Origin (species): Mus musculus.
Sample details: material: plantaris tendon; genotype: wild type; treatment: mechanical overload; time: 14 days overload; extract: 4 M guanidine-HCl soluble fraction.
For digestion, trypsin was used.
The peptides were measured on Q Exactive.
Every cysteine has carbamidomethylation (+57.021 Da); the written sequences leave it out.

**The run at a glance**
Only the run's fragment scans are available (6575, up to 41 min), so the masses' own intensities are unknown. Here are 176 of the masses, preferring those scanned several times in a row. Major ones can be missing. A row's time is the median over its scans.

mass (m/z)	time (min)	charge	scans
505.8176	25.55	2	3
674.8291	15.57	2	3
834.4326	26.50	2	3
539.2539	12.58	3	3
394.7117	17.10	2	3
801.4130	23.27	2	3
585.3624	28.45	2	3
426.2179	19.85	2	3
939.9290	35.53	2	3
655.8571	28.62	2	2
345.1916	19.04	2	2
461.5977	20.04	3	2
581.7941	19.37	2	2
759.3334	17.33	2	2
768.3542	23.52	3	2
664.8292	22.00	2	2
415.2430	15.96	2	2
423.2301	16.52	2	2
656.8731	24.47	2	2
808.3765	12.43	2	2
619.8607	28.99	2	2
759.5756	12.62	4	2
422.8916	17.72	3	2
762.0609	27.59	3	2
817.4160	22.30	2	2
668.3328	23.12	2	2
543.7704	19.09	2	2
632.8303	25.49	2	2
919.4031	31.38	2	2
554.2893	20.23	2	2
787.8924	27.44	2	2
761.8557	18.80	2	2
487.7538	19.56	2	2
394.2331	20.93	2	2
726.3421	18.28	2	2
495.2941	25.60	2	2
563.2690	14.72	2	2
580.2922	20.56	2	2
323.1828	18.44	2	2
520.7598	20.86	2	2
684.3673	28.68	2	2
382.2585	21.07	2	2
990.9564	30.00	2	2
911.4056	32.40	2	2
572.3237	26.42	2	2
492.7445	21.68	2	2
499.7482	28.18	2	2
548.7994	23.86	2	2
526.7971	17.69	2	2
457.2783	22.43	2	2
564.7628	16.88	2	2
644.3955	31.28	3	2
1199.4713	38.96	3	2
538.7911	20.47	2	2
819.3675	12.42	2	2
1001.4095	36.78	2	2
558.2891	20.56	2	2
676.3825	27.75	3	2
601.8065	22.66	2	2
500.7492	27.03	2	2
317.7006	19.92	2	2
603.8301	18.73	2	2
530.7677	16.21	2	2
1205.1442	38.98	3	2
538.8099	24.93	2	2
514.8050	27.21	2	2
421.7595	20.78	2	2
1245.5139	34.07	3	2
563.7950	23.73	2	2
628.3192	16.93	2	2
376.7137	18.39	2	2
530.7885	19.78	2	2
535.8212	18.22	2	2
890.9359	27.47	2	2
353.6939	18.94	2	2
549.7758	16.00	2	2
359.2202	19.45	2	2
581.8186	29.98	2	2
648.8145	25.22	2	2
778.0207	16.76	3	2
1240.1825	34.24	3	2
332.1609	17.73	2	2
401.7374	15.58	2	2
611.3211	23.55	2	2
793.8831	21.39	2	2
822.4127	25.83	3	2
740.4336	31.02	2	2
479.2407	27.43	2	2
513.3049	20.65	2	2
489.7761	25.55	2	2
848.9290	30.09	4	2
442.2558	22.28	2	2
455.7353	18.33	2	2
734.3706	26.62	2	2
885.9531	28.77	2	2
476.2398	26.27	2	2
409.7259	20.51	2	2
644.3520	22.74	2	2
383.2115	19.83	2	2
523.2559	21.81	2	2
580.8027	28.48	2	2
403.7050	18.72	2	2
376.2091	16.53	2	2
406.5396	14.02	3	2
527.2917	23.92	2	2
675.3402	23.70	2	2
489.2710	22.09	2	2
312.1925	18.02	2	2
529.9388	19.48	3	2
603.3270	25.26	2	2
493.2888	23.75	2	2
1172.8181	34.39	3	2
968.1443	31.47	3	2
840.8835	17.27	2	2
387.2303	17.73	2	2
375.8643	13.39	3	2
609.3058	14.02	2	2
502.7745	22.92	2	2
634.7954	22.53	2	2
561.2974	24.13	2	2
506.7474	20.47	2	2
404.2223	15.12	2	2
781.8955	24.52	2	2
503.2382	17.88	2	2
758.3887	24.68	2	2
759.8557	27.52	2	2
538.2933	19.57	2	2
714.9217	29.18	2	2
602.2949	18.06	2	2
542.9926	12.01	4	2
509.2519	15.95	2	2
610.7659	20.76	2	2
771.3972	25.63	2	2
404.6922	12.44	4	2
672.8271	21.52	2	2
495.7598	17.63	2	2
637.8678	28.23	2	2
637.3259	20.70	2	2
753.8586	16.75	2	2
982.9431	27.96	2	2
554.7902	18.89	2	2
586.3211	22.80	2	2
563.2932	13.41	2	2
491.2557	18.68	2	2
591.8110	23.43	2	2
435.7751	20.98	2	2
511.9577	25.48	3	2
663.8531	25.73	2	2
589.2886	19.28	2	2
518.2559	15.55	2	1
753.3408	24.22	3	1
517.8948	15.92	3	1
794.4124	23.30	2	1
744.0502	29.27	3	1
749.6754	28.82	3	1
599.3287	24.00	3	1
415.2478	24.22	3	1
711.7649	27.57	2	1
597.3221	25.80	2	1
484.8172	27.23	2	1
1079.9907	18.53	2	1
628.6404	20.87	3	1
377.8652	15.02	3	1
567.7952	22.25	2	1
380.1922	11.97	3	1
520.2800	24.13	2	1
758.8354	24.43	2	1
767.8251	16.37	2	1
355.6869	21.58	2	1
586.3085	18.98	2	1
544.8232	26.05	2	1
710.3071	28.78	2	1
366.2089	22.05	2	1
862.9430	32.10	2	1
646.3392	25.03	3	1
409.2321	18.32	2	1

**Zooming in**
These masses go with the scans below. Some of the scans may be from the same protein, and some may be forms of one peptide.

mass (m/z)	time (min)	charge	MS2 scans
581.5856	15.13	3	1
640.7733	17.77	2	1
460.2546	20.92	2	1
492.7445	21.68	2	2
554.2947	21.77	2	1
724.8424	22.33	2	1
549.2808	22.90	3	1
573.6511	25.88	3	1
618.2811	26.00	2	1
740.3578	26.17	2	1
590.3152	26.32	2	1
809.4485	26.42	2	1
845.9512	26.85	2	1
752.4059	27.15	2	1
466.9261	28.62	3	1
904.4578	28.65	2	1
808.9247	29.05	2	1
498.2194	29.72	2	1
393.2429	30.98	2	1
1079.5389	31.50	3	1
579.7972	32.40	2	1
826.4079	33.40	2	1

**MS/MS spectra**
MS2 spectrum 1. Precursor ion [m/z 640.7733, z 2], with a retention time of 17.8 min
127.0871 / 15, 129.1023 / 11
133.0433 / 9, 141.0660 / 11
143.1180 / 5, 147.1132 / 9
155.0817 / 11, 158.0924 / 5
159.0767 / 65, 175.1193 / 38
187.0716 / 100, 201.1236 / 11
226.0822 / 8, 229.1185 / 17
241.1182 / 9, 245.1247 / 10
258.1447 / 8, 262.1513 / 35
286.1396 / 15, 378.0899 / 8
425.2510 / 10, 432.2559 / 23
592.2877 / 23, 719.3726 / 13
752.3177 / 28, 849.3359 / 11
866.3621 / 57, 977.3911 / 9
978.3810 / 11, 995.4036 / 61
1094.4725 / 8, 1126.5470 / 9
Peak assignments: 175.1193: y1 +R, 262.1513: y2 +S, 432.2559: y4 +GI, 592.2877: y5 +C, 752.3177: y6 +C, 866.3621: y7 +N, 995.4036: y8 +E, 1094.4725: y9 +V, 187.0716: b2 +DA, 286.1396: b3 +V, 158.0924: y1-NH3, 245.1247: y2-NH3, 849.3359: y7-NH3, 977.3911: y8-H2O, 978.3810: y8-NH3, 159.0767: a2, 258.1447: a3, 201.1236: int IS, 229.1185: int VE, 378.0899: int CCG, 133.0433: C(cam) immonium
Rank 1: DAVENCCGISR (confidence 99%)
From: Cartilage intermediate layer protein 1 (Cilp, Q66K08)

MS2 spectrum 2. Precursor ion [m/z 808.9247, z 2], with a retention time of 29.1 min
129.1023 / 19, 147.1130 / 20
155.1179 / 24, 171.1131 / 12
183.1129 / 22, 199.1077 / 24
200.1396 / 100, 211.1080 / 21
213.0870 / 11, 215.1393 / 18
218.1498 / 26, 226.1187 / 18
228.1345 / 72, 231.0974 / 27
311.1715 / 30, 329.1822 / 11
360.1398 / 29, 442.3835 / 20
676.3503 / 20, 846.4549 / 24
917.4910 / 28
Peak assignments: 147.1130: y1 +K, 218.1498: y2 +A, 676.3503: y6, 846.4549: y8 +GL, 917.4910: y9 +A, 228.1345: b2 +NL, 329.1822: b3 +T, 129.1023: y1-H2O, 211.1080: b2-NH3, 311.1715: b3-H2O, 200.1396: a2, 171.1131: int GL, 213.0870: int TE-H2O, 215.1393: int LT, 231.0974: int TE, 360.1398: int TEE
Rank 1: NLTEELAGLDETIAK (confidence 99%)
From: Myosin-3 (Myh3, P13541)

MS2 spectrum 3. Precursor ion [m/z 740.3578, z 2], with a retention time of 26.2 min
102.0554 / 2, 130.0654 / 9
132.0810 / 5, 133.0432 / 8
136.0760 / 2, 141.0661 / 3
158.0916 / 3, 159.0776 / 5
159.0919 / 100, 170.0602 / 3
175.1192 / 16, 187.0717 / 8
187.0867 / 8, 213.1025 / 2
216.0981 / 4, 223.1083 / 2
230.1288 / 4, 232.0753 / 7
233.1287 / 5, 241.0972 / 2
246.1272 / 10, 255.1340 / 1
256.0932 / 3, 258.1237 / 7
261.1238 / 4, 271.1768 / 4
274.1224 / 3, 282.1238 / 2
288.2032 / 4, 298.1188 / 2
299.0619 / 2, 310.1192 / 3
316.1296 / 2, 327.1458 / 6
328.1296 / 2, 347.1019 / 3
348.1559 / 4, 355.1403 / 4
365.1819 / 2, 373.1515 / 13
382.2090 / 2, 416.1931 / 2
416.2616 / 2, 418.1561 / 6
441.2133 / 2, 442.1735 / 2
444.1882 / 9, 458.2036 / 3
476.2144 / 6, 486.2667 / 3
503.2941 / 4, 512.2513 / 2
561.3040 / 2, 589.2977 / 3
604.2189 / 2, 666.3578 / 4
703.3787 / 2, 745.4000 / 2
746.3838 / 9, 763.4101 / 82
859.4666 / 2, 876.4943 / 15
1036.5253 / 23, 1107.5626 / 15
Peak assignments: 175.1192: y1 +R, 288.2032: y2 +L, 416.2616: y3 +Q, 503.2941: y4 +S, 666.3578: y5 +Y, 763.4101: y6 +P, 382.2090: y6²⁺, 876.4943: y7 +I, 1036.5253: y8 +C, 1107.5626: y9 +A, 187.0717: b2 +GE, 373.1515: b3 +W, 444.1882: b4 +A, 604.2189: b5 +C, 158.0916: y1-NH3, 271.1768: y2-NH3, 486.2667: y4-NH3, 745.4000: y6-H2O, 746.3838: y6-NH3, 859.4666: y7-NH3, 355.1403: b3-H2O, 159.0776: a2, 416.1931: a4, 216.0981: int SQ, 230.1288: int WA-CO, 232.0753: int AC, 233.1287: int PY-CO, 246.1272: int CI-CO, 258.1237: int WA, 261.1238: int PY, 274.1224: int CI, 298.1188: int EW-H2O, 316.1296: int EW, 348.1559: int PYS, 418.1561: int WAC, 476.2144: int PYSQ, 589.2977: int PYSQL, 102.0554: E immonium, 133.0432: C(cam) immonium, 136.0760: Y immonium, 159.0919: W immonium
Rank 1: GEWACIPYSQLR (confidence 99%)
From: Fibronectin (Fn1, P11276)

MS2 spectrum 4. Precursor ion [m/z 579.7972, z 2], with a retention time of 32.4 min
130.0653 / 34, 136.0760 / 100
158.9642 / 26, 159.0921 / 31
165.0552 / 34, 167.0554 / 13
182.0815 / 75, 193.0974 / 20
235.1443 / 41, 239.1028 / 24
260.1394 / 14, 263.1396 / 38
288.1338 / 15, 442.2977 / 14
Peak assignments: 182.0815: y1 +Y, 239.1028: y2 +G, 263.1396: b2 +YV, 235.1443: a2, 260.1394: int TW-CO, 288.1338: int TW, 136.0760: Y immonium, 159.0921: W immonium
Rank 1: YVVTITWGGY (confidence 65%) / other (confidence 35%)
From: Filamin-C (Flnc, Q8VHX6), if the peptide is right

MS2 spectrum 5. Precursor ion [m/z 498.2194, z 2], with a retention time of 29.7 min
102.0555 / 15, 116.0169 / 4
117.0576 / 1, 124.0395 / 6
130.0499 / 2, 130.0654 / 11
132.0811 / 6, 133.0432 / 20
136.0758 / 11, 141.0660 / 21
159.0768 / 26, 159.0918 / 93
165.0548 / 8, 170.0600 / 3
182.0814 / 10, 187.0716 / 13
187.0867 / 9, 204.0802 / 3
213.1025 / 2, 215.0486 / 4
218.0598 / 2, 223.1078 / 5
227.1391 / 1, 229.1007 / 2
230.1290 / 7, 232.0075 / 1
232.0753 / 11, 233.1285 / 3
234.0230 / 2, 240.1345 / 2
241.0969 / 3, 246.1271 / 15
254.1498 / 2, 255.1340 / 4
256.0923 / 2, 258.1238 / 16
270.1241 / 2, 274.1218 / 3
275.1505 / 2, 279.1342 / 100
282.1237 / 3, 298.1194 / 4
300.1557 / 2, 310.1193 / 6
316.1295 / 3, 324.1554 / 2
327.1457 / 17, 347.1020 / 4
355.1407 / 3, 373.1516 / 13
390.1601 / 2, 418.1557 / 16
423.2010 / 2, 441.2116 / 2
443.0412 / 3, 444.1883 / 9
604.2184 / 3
Compared with scan 3, this peptide measures about 484.28 Da lighter. Recurring here: that scan's b2, b3, b4 and b5. Shifted by that mass: scan 3's y5 to 182.0814 (y1 here), y6 to 279.1342 (y2 here).
Peak assignments: 182.0814: y1 +Y, 279.1342: y2 +P, 187.0716: b2 +GE, 373.1516: b3 +W, 444.1883: b4 +A, 604.2184: b5 +C, 355.1407: b3-H2O, 159.0768: a2, 204.0802: int AC-CO, 230.1290: int WA-CO, 232.0753: int AC, 246.1271: int CI-CO, 258.1238: int WA, 274.1218: int CI, 298.1194: int EW-H2O, 316.1295: int EW, 418.1557: int WAC, 102.0555: E immonium, 133.0432: C(cam) immonium, 136.0758: Y immonium, 159.0918: W immonium
Rank 1: GEWACIPY (confidence 99%)
From: Fibronectin (Fn1, P11276)

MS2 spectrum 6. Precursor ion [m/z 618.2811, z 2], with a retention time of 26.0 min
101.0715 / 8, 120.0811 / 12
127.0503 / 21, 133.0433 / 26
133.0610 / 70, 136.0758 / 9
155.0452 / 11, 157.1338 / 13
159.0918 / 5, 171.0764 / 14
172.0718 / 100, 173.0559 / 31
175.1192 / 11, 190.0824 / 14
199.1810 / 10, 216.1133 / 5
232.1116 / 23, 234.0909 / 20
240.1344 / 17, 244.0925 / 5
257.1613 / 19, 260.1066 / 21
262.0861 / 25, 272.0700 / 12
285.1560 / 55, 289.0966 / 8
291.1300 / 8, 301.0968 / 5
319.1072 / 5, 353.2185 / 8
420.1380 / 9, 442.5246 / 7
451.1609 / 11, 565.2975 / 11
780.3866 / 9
Peak assignments: 133.0610: y1 +N, 190.0824: y2 +G, 291.1300: y3 +T, 451.1609: y4 +C, 172.0718: b2 +GN, 285.1560: b3 +L, 173.0559: y2-NH3, 155.0452: b2-NH3, 257.1613: a3, 232.1116: int CV-CO, 234.0909: int CT-CO, 260.1066: int CV, 262.0861: int CT, 289.0966: int QC, 301.0968: int CTG-H2O, 319.1072: int CTG, 420.1380: int CVC, 101.0715: Q immonium, 133.0433: C(cam) immonium
Rank 1: GNLLQCVCTGN (confidence 99%)
From: Fibronectin (Fn1, P11276)

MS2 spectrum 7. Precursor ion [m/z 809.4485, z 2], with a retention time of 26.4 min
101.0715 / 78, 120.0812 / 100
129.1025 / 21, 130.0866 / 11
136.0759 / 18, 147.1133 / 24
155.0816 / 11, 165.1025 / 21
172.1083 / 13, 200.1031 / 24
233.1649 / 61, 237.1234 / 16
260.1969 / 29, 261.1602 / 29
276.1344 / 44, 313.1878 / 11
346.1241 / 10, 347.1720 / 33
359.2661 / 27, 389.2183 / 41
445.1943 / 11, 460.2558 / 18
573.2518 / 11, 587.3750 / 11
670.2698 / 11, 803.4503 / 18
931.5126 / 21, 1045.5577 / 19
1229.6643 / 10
Peak assignments: 147.1133: y1 +K, 260.1969: y2 +L, 359.2661: y3 +V, 587.3750: y5 +EV, 803.4503: y7 +TD, 931.5126: y9 +GA, 1045.5577: y10 +N, 1229.6643: y12 +AL, 261.1602: b2 +IF, 389.2183: b3 +Q, 460.2558: b4 +A, 129.1025: y1-H2O, 130.0866: y1-NH3, 233.1649: a2, 172.1083: int QA-CO, 200.1031: int QA, 276.1344: int FQ, 313.1878: int QAL, 346.1241: int TDE, 347.1720: int FQA, 445.1943: int TDEV, 101.0715: Q immonium, 120.0812: F immonium
Rank 1: IFQALNGATDEVVLK (confidence 99%)
From: Procollagen-lysine,2-oxoglutarate 5-dioxygenase 2 (Plod2, Q9R0B9)

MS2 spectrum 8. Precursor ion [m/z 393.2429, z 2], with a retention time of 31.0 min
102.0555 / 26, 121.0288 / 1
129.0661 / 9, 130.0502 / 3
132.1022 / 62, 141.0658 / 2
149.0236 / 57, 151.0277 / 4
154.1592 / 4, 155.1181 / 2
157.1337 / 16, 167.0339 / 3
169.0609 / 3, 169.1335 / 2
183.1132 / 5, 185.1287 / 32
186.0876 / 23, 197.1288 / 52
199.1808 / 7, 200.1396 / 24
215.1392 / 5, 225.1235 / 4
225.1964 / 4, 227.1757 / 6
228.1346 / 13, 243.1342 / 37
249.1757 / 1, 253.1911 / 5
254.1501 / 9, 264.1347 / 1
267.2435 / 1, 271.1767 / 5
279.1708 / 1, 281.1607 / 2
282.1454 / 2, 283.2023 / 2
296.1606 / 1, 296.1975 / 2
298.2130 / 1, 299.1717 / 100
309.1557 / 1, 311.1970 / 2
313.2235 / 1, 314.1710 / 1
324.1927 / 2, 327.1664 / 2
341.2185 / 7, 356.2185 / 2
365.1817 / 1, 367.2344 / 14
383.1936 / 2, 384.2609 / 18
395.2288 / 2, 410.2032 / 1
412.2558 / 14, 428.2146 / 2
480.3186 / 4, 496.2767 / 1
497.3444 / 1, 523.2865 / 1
Peak assignments: 132.1022: y1 +I, 185.1287: b2 +LA, 299.1717: b3 +N, 412.2558: b4 +L, 243.1342: y2-H2O, 356.2185: y3-H2O, 281.1607: b3-H2O, 282.1454: b3-NH3, 395.2288: b4-NH3, 157.1337: a2, 271.1767: a3, 384.2609: a4, 186.0876: int AN, 199.1808: int LI-CO, 200.1396: int NL-CO, 227.1757: int LI, 228.1346: int NL, 341.2185: int NLI, 102.0555: E immonium
Rank 1: LANLIEI (confidence 85%) / other (confidence 15%)
From: Fibromodulin (Fmod, P50608) (or a close relative)

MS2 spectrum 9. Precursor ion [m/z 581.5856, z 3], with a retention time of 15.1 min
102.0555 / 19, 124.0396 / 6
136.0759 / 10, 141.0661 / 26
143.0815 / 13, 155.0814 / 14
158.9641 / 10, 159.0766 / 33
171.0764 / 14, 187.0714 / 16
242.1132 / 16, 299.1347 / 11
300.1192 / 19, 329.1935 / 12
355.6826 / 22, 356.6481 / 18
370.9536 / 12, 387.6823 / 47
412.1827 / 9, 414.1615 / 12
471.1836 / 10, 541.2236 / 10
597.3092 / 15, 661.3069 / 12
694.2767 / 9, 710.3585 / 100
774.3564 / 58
Peak assignments: 329.1935: y3 +GPR, 661.3069: y6 +GQM[+15.9949], 774.3564: y7 +P[+15.9949], 387.6823: y7²⁺, 187.0714: b2 +GE, 300.1192: b3 +P[+15.9949], 541.2236: b6 +GSP, 597.3092: y6-CH4SO, 710.3585: y7-CH4SO, 355.6826: y7-CH4SO²⁺, 159.0766: a2, 242.1132: int GSP, 299.1347: int P[+15.9949]GQ, 412.1827: int P[+15.9949]GSPG, 102.0555: E immonium
Rank 1: GEP[+15.9949]GSPGENGAP[+15.9949]GQM[+15.9949]GPR (confidence 25%) / GEPGSP[+15.9949]GENGAP[+15.9949]GQM[+15.9949]GPR (confidence 15%) / other (confidence 60%)
From: Collagen alpha-1(I) chain (Col1a1, P11087), if the peptide is right

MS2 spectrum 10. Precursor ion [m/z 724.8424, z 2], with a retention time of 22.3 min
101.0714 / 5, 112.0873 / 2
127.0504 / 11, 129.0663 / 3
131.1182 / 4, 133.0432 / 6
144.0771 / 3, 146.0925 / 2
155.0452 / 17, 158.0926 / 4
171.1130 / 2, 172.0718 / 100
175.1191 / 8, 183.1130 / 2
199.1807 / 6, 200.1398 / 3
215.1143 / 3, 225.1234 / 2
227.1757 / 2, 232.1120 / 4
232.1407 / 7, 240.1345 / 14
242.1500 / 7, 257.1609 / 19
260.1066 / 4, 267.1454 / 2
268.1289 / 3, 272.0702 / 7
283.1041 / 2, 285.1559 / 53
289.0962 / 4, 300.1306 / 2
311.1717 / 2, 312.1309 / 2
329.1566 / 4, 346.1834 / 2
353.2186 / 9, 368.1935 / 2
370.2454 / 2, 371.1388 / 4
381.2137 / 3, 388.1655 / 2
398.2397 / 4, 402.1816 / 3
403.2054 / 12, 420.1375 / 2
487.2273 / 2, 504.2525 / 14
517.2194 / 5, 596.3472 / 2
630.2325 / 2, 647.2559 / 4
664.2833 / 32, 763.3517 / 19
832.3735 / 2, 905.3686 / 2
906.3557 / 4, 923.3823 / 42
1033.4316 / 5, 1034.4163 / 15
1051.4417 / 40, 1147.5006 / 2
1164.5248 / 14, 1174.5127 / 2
Relative to scan 6, this peptide measures about 213.12 Da heavier. Recurring here: scan 6's b2 and b3. Shifted by that mass: that scan's y1 to 346.1834 (y3 here), y2 to 403.2054 (y4 here), y3 to 504.2525 (y5 here), y4 to 664.2833 (y6 here).
Peak assignments: 175.1191: y1 +R, 232.1407: y2 +G, 346.1834: y3 +N, 403.2054: y4 +G, 504.2525: y5 +T, 664.2833: y6 +C, 763.3517: y7 +V, 923.3823: y8 +C, 1051.4417: y9 +Q, 1164.5248: y10 +L, 172.0718: b2 +GN, 285.1559: b3 +L, 398.2397: b4 +L, 158.0926: y1-NH3, 215.1143: y2-NH3, 329.1566: y3-NH3, 487.2273: y5-NH3, 647.2559: y6-NH3, 905.3686: y8-H2O, 906.3557: y8-NH3, 1033.4316: y9-H2O, 1034.4163: y9-NH3, 517.2194: y9-H2O²⁺, 1147.5006: y10-NH3, 155.0452: b2-NH3, 267.1454: b3-H2O, 268.1289: b3-NH3, 381.2137: b4-NH3, 144.0771: a2, 257.1609: a3, 370.2454: a4, 199.1807: int LL-CO, 227.1757: int LL, 232.1120: int CV-CO, 242.1500: int LQ, 260.1066: int CV, 289.0962: int QC, 388.1655: int QCV, 402.1816: int LQC, 420.1375: int CVC, 101.0714: Q immonium, 112.0873: R-NH3 immonium, 133.0432: C(cam) immonium
Rank 1: GNLLQCVCTGNGR (confidence 99%)
From: Fibronectin (Fn1, P11276)

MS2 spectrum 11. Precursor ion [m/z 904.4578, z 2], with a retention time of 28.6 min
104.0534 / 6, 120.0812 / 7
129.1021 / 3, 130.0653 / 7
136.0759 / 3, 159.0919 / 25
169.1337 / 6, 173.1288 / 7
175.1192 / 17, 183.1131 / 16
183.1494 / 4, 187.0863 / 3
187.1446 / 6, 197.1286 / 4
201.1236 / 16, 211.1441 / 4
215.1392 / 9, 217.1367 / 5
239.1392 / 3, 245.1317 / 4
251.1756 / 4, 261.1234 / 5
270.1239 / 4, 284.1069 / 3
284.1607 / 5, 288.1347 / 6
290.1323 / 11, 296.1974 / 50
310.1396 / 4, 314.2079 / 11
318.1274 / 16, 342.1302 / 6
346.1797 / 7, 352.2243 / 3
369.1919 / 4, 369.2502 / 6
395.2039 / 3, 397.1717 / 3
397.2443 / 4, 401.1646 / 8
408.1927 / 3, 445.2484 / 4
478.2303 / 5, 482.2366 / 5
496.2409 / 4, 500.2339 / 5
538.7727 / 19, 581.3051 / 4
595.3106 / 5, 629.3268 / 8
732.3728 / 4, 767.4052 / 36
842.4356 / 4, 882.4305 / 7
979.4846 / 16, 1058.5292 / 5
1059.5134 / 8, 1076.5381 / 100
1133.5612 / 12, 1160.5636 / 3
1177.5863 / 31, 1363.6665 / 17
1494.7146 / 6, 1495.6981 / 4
Peak assignments: 175.1192: y1 +R, 395.2039: y3 +GY, 482.2366: y4 +S, 581.3051: y5 +V, 767.4052: y7 +SV, 882.4305: y8 +D, 979.4846: y9 +P, 1076.5381: y10 +P, 538.7727: y10²⁺, 1177.5863: y11 +T, 1363.6665: y12 +W, 1494.7146: y13 +M, 201.1236: b2 +VT, 314.2079: b3 +I, 445.2484: b4 +M, 732.3728: b6 +WT, 1058.5292: y10-H2O, 1059.5134: y10-NH3, 1160.5636: y11-NH3, 183.1131: b2-H2O, 296.1974: b3-H2O, 173.1288: a2, 187.1446: int TI-CO, 197.1286: int TI-H2O, 215.1392: int TI, 217.1367: int IM-CO, 245.1317: int IM, 270.1239: int WT-H2O, 288.1347: int WT, 290.1323: int MW-CO, 310.1396: int PPD, 318.1274: int MW, 346.1797: int TIM, 397.1717: int PPDS, 496.2409: int PPDSV, 595.3106: int PPDSVV, 104.0534: M immonium, 136.0759: Y immonium, 159.0919: W immonium
Rank 1: VTIMWTPPDSVVSGYR (confidence 99%)
From: Fibronectin (Fn1, P11276)

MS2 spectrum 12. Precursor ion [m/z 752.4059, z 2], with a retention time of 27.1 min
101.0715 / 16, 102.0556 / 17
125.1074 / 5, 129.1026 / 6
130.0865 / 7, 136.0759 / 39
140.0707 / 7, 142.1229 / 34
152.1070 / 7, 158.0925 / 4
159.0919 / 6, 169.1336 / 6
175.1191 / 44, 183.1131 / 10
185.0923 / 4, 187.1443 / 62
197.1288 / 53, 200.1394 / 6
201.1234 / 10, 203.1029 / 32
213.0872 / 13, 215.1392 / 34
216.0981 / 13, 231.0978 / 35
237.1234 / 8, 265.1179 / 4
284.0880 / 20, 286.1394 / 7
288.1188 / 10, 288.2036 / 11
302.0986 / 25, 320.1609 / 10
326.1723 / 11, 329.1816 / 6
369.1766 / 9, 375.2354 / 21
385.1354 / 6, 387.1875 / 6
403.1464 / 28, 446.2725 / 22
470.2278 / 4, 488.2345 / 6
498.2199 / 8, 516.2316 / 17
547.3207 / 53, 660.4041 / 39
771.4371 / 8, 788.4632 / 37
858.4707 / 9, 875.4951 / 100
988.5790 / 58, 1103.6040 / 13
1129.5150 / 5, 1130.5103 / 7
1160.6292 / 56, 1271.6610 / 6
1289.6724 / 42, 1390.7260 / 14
Peak assignments: 175.1191: y1 +R, 288.2036: y2 +I, 375.2354: y3 +S, 446.2725: y4 +A, 547.3207: y5 +T, 660.4041: y6 +L, 788.4632: y7 +Q, 875.4951: y8 +S, 988.5790: y9 +L, 1103.6040: y10 +D, 1160.6292: y11 +G, 1289.6724: y12 +E, 1390.7260: y13 +T, 215.1392: b2 +IT, 516.2316: b5 +EGD, 158.0925: y1-NH3, 771.4371: y7-NH3, 858.4707: y8-NH3, 1271.6610: y12-H2O, 197.1288: b2-H2O, 326.1723: b3-H2O, 498.2199: b5-H2O, 187.1443: a2, 488.2345: a5, 183.1131: int LS-H2O, 201.1234: int LS, 203.1029: int TE-CO, 213.0872: int TE-H2O, 216.0981: int SQ, 231.0978: int TE, 284.0880: int EGD-H2O, 286.1394: int GDL, 288.1188: int TEG, 302.0986: int EGD, 329.1816: int LSQ, 403.1464: int TEGD, 101.0715: Q immonium, 102.0556: E immonium
Rank 1: ITEGDLSQLTASIR (confidence 99%)
From: Filamin-C (Flnc, Q8VHX6)

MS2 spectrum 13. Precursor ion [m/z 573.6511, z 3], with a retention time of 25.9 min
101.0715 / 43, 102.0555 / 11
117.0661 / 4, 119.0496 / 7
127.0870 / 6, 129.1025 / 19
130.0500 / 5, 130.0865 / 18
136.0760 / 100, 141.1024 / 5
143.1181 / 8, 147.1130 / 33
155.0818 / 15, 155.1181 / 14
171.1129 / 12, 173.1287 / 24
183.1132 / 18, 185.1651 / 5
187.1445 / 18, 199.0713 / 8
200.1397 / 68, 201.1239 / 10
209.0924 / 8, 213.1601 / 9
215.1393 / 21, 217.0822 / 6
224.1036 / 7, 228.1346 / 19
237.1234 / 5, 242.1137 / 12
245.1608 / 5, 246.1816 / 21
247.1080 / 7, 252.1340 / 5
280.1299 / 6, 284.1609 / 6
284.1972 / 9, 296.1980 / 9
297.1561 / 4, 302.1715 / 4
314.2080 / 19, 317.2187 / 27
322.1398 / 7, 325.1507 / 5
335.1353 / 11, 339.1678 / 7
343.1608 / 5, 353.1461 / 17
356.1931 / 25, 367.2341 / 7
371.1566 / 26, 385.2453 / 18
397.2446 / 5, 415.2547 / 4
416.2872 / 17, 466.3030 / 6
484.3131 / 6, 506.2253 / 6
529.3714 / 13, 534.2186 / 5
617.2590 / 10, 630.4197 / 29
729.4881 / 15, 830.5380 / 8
Peak assignments: 147.1130: y1 +K, 246.1816: y2 +V, 317.2187: y3 +A, 416.2872: y4 +V, 529.3714: y5 +L, 630.4197: y6 +T, 729.4881: y7 +V, 830.5380: y8 +T, 228.1346: b2 +NL, 356.1931: b3 +Q, 129.1025: y1-H2O, 130.0865: y1-NH3, 339.1678: b3-NH3, 200.1397: a2, 127.0870: int PG-CO, 143.1181: int VA-CO, 155.0818: int PG, 171.1129: int VA, 173.1287: int TV-CO, 183.1132: int TV-H2O, 185.1651: int LV-CO, 187.1445: int TL-CO, 199.0713: int SE-H2O, 201.1239: int TV, 213.1601: int LV, 215.1393: int TL, 217.0822: int SE, 224.1036: int PGS-H2O, 242.1137: int PGS, 284.1609: int TVT-H2O, 284.1972: int LVA, 296.1980: int VTL-H2O, 302.1715: int TVT, 314.2080: int VTL, 371.1566: int PGSE, 385.2453: int TLVA, 415.2547: int TVTL, 534.2186: int PGSEY, 101.0715: Q immonium, 102.0555: E immonium, 136.0760: Y immonium
Rank 1: NLQPGSEYTVTLVAVK (confidence 99%)
From: Fibronectin (Fn1, P11276)

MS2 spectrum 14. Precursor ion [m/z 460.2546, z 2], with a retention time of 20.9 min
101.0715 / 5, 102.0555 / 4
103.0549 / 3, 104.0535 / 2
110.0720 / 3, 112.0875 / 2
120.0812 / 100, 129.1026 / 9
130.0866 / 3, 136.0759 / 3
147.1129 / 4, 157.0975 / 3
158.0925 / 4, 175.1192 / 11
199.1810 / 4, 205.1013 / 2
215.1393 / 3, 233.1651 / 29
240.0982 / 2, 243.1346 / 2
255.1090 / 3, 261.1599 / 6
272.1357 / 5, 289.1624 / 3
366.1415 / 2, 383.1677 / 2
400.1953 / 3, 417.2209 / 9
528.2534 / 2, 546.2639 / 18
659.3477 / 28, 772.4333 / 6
Peak assignments: 175.1192: y1 +R, 289.1624: y2 +N, 417.2209: y3 +Q, 546.2639: y4 +E, 659.3477: y5 +I, 772.4333: y6 +L, 261.1599: b2 +FL, 158.0925: y1-NH3, 272.1357: y2-NH3, 400.1953: y3-NH3, 528.2534: y4-H2O, 233.1651: a2, 215.1393: int IE-CO, 243.1346: int IE, 101.0715: Q immonium, 102.0555: E immonium, 112.0875: R-NH3 immonium, 120.0812: F immonium
Rank 1: FLIEQNR (confidence 99%)
From: Procollagen-lysine,2-oxoglutarate 5-dioxygenase 2 (Plod2, Q9R0B9)

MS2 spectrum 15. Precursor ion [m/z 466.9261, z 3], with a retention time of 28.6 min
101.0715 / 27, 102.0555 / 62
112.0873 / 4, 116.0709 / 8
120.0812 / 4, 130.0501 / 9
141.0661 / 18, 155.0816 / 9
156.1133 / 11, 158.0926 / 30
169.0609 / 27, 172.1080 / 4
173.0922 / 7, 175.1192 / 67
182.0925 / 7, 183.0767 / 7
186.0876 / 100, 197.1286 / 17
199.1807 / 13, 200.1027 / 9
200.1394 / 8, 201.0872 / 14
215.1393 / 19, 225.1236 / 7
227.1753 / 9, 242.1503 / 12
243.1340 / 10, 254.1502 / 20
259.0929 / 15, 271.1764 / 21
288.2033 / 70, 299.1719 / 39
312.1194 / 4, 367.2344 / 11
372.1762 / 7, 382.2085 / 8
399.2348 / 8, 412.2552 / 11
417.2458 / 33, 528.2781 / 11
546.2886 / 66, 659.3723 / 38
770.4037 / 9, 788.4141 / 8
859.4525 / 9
Peak assignments: 175.1192: y1 +R, 288.2033: y2 +L, 417.2458: y3 +E, 546.2886: y4 +E, 659.3723: y5 +I, 788.4141: y6 +E, 859.4525: y7 +A, 186.0876: b2 +AN, 299.1719: b3 +L, 412.2552: b4 +L, 399.2348: y3-H2O, 528.2781: y4-H2O, 770.4037: y6-H2O, 169.0609: b2-NH3, 158.0926: a2, 271.1764: a3, 172.1080: int QA-CO, 173.0922: int AE-CO, 183.0767: int AE-H2O, 199.1807: int LL-CO, 200.1027: int QA, 201.0872: int AE, 215.1393: int EI-CO, 225.1236: int EI-H2O, 227.1753: int LL, 242.1503: int LQ, 243.1340: int EI, 259.0929: int EE, 372.1762: int EIE, 101.0715: Q immonium, 102.0555: E immonium, 112.0873: R-NH3 immonium
Rank 1: ANLLQAEIEELR (confidence 99%)
From: Myosin-1 (Myh1, Q5SX40) (or a close relative)

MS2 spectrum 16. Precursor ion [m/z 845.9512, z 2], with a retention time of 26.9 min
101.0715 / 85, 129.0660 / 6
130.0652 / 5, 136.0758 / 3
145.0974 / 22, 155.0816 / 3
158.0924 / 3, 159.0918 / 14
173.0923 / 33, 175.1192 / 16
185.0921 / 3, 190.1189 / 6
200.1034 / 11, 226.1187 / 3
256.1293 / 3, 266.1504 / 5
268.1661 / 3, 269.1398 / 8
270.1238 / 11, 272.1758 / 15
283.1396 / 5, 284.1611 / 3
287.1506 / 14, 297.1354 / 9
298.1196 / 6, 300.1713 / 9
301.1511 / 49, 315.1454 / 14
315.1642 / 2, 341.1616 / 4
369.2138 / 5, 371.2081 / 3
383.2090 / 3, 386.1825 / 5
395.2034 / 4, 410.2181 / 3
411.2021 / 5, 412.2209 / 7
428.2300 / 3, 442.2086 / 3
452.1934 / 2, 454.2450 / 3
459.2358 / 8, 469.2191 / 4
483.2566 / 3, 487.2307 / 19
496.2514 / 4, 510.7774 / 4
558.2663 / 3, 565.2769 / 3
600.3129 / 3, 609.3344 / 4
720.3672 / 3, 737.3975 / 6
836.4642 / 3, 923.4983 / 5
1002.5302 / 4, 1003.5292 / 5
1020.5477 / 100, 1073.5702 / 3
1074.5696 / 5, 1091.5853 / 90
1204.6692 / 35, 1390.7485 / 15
Peak assignments: 175.1192: y1 +R, 395.2034: y3 +GY, 496.2514: y4 +T, 609.3344: y5 +L, 737.3975: y6 +Q, 836.4642: y7 +V, 923.4983: y8 +S, 1020.5477: y9 +P, 510.7774: y9²⁺, 1091.5853: y10 +A, 1204.6692: y11 +I, 1390.7485: y12 +W, 173.0923: b2 +TA, 301.1511: b3 +Q, 487.2307: b4 +W, 600.3129: b5 +I, 158.0924: y1-NH3, 720.3672: y6-NH3, 410.2181: y7-NH3²⁺, 1002.5302: y9-H2O, 1003.5292: y9-NH3, 1073.5702: y10-H2O, 155.0816: b2-H2O, 283.1396: b3-H2O, 469.2191: b4-H2O, 145.0974: a2, 459.2358: a4, 185.0921: int PS, 200.1034: int AQ, 256.1293: int APS, 266.1504: int PSV-H2O, 272.1758: int WI-CO, 284.1611: int PSV, 287.1506: int QW-CO, 300.1713: int WI, 315.1454: int QW, 315.1642: int SVQ, 369.2138: int IAPS, 371.2081: int WIA, 386.1825: int AQW, 412.2209: int PSVQ, 428.2300: int QWI, 101.0715: Q immonium, 136.0758: Y immonium, 159.0918: W immonium
Rank 1: TAQWIAPSVQLTGYR (confidence 99%)
From: Fibronectin (Fn1, P11276)

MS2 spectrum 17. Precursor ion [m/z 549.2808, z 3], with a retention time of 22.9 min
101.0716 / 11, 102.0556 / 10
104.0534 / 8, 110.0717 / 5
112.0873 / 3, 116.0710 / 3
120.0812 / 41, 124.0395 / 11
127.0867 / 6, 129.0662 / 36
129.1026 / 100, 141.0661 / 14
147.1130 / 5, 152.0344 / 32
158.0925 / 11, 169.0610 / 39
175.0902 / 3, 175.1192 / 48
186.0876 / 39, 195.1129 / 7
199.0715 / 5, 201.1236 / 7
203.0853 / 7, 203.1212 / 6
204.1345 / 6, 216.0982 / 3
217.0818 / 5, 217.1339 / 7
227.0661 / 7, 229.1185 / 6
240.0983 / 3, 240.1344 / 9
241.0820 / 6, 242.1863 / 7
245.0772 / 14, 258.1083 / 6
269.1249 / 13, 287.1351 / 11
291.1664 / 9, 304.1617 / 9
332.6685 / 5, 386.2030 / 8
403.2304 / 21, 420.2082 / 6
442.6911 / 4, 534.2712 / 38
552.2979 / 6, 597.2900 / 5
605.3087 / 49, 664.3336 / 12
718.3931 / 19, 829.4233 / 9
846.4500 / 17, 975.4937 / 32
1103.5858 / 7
Peak assignments: 175.1192: y1 +R, 304.1617: y2 +E, 403.2304: y3 +V, 534.2712: y4 +M, 605.3087: y5 +A, 718.3931: y6 +L, 846.4500: y7 +Q, 975.4937: y8 +E, 1103.5858: y9 +K, 552.2979: y9²⁺, 186.0876: b2 +GQ, 386.2030: y3-NH3, 829.4233: y7-NH3, 169.0610: b2-NH3, 158.0925: a2, 287.1351: a3, 175.0902: int AM-CO, 201.1236: int DL-CO, 203.0853: int AM, 217.0818: int ED-CO, 227.0661: int ED-H2O, 229.1185: int DL, 240.0983: int QE-H2O, 242.1863: int LK, 245.0772: int ED, 258.1083: int QE, 101.0716: Q immonium, 102.0556: E immonium, 104.0534: M immonium, 112.0873: R-NH3 immonium
Rank 1: GQEDLKEQLAMVER (confidence 99%)
From: Myosin-1 (Myh1, Q5SX40) (or a close relative)

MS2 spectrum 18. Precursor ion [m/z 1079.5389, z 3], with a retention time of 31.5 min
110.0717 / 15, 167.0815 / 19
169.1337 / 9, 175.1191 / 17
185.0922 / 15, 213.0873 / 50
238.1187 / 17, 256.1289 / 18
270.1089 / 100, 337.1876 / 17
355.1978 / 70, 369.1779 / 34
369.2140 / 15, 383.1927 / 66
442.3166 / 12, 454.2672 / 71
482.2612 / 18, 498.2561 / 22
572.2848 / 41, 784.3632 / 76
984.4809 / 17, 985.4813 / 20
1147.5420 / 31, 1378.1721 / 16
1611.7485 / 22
Peak assignments: 175.1191: y1 +R, 572.2848: y4 +SYF, 784.3632: y6 +PD, 984.4809: y8 +TV, 1147.5420: y9 +Y, 1611.7485: y13, 1378.1721: y23²⁺, 369.1779: b4, 482.2612: b5 +L, 169.1337: a2, 454.2672: a5, 238.1187: int PSA-H2O, 256.1289: int PSA, 270.1089: int PDG, 355.1978: int GLPS, 369.2140: int LPSA, 383.1927: int PDGL, 498.2561: int PSALE, 110.0717: H immonium, 985.4813: y8+i
Rank 1: VPDGLPSALEQLYLEHNNVYTVPDSYFR (confidence 90%)
From: Fibromodulin (Fmod, P50608)

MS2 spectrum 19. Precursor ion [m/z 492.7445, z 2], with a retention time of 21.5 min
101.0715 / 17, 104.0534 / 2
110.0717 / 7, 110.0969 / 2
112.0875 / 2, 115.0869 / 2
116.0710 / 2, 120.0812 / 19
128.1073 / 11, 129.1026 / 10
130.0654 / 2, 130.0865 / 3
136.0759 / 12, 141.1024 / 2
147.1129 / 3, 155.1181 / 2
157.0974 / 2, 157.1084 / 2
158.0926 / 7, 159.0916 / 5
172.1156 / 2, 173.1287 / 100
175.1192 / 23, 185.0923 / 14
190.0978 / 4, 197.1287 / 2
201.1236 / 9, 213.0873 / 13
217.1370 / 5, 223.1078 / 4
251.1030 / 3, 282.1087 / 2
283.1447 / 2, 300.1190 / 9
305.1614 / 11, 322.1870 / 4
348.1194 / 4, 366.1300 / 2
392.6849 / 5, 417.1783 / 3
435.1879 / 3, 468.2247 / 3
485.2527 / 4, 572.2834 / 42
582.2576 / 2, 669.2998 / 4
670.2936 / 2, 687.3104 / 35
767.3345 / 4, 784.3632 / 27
Against scan 18, the neutral mass is about 2252.12 Da lighter. The peaks in common include that scan's y1, y4 and y6.
Peak assignments: 175.1192: y1 +R, 322.1870: y2 +F, 485.2527: y3 +Y, 572.2834: y4 +S, 687.3104: y5 +D, 784.3632: y6 +P, 392.6849: y6²⁺, 201.1236: b2 +TV, 157.1084: y1-H2O, 158.0926: y1-NH3, 305.1614: y2-NH3, 468.2247: y3-NH3, 669.2998: y5-H2O, 767.3345: y6-NH3, 173.1287: a2, 185.0923: int PD-CO, 197.1287: int VP, 213.0873: int PD, 223.1078: int SY-CO, 251.1030: int SY, 282.1087: int PDS-H2O, 300.1190: int PDS, 348.1194: int DSY-H2O, 366.1300: int DSY, 112.0875: R-NH3 immonium, 120.0812: F immonium, 136.0759: Y immonium
Rank 1: TVPDSYFR (confidence 99%)
From: Fibromodulin (Fmod, P50608)

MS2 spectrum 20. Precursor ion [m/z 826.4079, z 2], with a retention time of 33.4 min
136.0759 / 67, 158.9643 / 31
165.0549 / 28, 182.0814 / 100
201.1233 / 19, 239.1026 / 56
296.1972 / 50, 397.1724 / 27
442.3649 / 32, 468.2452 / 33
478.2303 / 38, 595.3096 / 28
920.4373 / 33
Relative to scan 11, the neutral mass is about 156.10 Da lighter. Shared peaks include scan 11's b2. Moved by the same mass: that scan's y3 to 239.1026 (y2 here), y10 to 920.4373 (y9 here).
Peak assignments: 182.0814: y1 +Y, 239.1026: y2 +G, 920.4373: y9, 201.1233: b2 +VT, 296.1972: b3-H2O, 397.1724: int PPDS, 595.3096: int PPDSVV, 136.0759: Y immonium
Rank 1: VTIMWTPPDSVVSGY (confidence 90%)
From: Fibronectin (Fn1, P11276)

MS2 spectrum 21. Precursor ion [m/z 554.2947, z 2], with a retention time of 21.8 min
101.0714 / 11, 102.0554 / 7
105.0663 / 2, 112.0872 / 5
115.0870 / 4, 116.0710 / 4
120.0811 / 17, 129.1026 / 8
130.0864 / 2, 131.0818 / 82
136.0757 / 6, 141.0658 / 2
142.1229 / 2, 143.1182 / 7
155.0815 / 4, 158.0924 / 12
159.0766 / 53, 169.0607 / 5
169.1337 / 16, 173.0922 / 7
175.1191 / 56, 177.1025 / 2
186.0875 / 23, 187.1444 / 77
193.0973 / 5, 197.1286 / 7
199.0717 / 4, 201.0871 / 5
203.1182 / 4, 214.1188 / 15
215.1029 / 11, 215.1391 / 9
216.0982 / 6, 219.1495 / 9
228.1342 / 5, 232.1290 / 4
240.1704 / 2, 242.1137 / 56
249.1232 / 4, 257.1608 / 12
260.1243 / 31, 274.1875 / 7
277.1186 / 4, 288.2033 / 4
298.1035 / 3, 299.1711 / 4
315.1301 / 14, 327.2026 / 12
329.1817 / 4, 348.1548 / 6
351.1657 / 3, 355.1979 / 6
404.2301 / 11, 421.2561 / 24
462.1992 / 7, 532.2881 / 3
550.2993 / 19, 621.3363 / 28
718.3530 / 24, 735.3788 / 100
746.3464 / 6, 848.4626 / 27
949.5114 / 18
Peak assignments: 175.1191: y1 +R, 274.1875: y2 +V, 421.2561: y3 +F, 550.2993: y4 +E, 621.3363: y5 +A, 735.3788: y6 +N, 848.4626: y7 +I, 949.5114: y8 +T, 159.0766: b2 +SA, 260.1243: b3 +T, 158.0924: y1-NH3, 257.1608: y2-NH3, 404.2301: y3-NH3, 532.2881: y4-H2O, 718.3530: y6-NH3, 141.0658: b2-H2O, 242.1137: b3-H2O, 355.1979: b4-H2O, 131.0818: a2, 232.1290: a3, 155.0815: int AT-H2O, 173.0922: int AT, 186.0875: int NA, 187.1444: int TI-CO, 197.1286: int TI-H2O, 201.0871: int AE, 215.1391: int TI, 228.1342: int IN, 249.1232: int EF-CO, 277.1186: int EF, 299.1711: int INA, 315.1301: int NAE, 329.1817: int TIN, 348.1548: int AEF, 462.1992: int NAEF, 102.0554: E immonium, 112.0872: R-NH3 immonium, 120.0811: F immonium
Rank 1: SATINAEFVR (confidence 99%)
From: Cartilage intermediate layer protein 1 (Cilp, Q66K08)

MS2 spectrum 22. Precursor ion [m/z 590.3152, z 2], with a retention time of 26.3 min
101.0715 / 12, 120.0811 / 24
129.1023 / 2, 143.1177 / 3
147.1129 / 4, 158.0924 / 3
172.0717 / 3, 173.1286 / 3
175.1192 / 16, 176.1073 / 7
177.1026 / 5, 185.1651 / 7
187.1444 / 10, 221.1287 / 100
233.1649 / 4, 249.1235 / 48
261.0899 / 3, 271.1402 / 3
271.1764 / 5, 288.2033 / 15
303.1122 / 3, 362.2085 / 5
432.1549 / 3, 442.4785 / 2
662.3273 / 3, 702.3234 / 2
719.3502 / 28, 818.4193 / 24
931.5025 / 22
Peak assignments: 175.1192: y1 +R, 288.2033: y2 +I, 662.3273: y5 +NME, 719.3502: y6 +G, 818.4193: y7 +V, 931.5025: y8 +L, 249.1235: b2 +TF, 362.2085: b3 +L, 158.0924: y1-NH3, 271.1764: y2-NH3, 702.3234: y6-NH3, 221.1287: a2, 172.0717: int GN, 261.0899: int ME, 271.1402: int VGN, 303.1122: int GNM, 432.1549: int GNME, 120.0811: F immonium
Rank 1: TFLVGNMEIR (confidence 99%)
From: Cartilage intermediate layer protein 1 (Cilp, Q66K08)

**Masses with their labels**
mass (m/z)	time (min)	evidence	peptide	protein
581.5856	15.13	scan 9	GEP[+15.9949]GSPGENGAP[+15.9949]GQM[+15.9949]GPR (only a guess)	Col1a1, if the peptide is right
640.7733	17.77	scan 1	DAVENCCGISR	Cilp
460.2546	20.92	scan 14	FLIEQNR	Plod2
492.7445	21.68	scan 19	TVPDSYFR	Fmod
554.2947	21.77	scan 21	SATINAEFVR	Cilp
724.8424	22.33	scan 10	GNLLQCVCTGNGR	Fn1
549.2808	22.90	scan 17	GQEDLKEQLAMVER	Myh1 (or a close relative)
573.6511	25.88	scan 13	NLQPGSEYTVTLVAVK	Fn1
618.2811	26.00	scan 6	GNLLQCVCTGN	Fn1
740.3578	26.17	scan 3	GEWACIPYSQLR	Fn1
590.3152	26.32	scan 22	TFLVGNMEIR	Cilp
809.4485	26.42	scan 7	IFQALNGATDEVVLK	Plod2
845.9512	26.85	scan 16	TAQWIAPSVQLTGYR	Fn1
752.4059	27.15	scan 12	ITEGDLSQLTASIR	Flnc
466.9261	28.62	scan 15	ANLLQAEIEELR	Myh1 (or a close relative)
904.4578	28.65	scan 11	VTIMWTPPDSVVSGYR	Fn1
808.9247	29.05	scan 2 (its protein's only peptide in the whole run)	NLTEELAGLDETIAK	Myh3 (rests on one peptide)
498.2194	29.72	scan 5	GEWACIPY	Fn1
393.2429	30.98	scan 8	LANLIEI	Fmod (or a close relative)
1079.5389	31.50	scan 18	VPDGLPSALEQLYLEHNNVYTVPDSYFR	Fmod
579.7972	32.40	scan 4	YVVTITWGGY (uncertain)	Flnc, if the peptide is right
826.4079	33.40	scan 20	VTIMWTPPDSVVSGY	Fn1

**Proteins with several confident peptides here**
- Scans 1, 21 and 22: 3 peptides of Cartilage intermediate layer protein 1 (Cilp, Q66K08). These scans cover residues 296-305, 449-459 and 728-737 of its 1184 residues.
- Scans 3, 5, 6, 10, 11, 13, 16 and 20: 8 peptides of Fibronectin (Fn1, P11276). These scans cover residues 254-266, 504-515, 922-937, 1054-1069 and 1829-1843 of its 2477 residues.
- Scans 7 and 14: 2 peptides of Procollagen-lysine,2-oxoglutarate 5-dioxygenase 2 (Plod2, Q9R0B9). These scans cover residues 218-232 and 405-411 of its 737 residues.
- Scans 8, 18 and 19: 3 peptides of Fibromodulin (Fmod, P50608). These scans cover residues 238-265 and 370-376 of its 376 residues. 1 of the peptides could also come from a close relative.
- Scans 15 and 17: 2 peptides of Myosin-1 (Myh1, Q5SX40). These scans cover residues 1670-1683 and 1685-1696 of its 1942 residues. Each could also come from a close relative.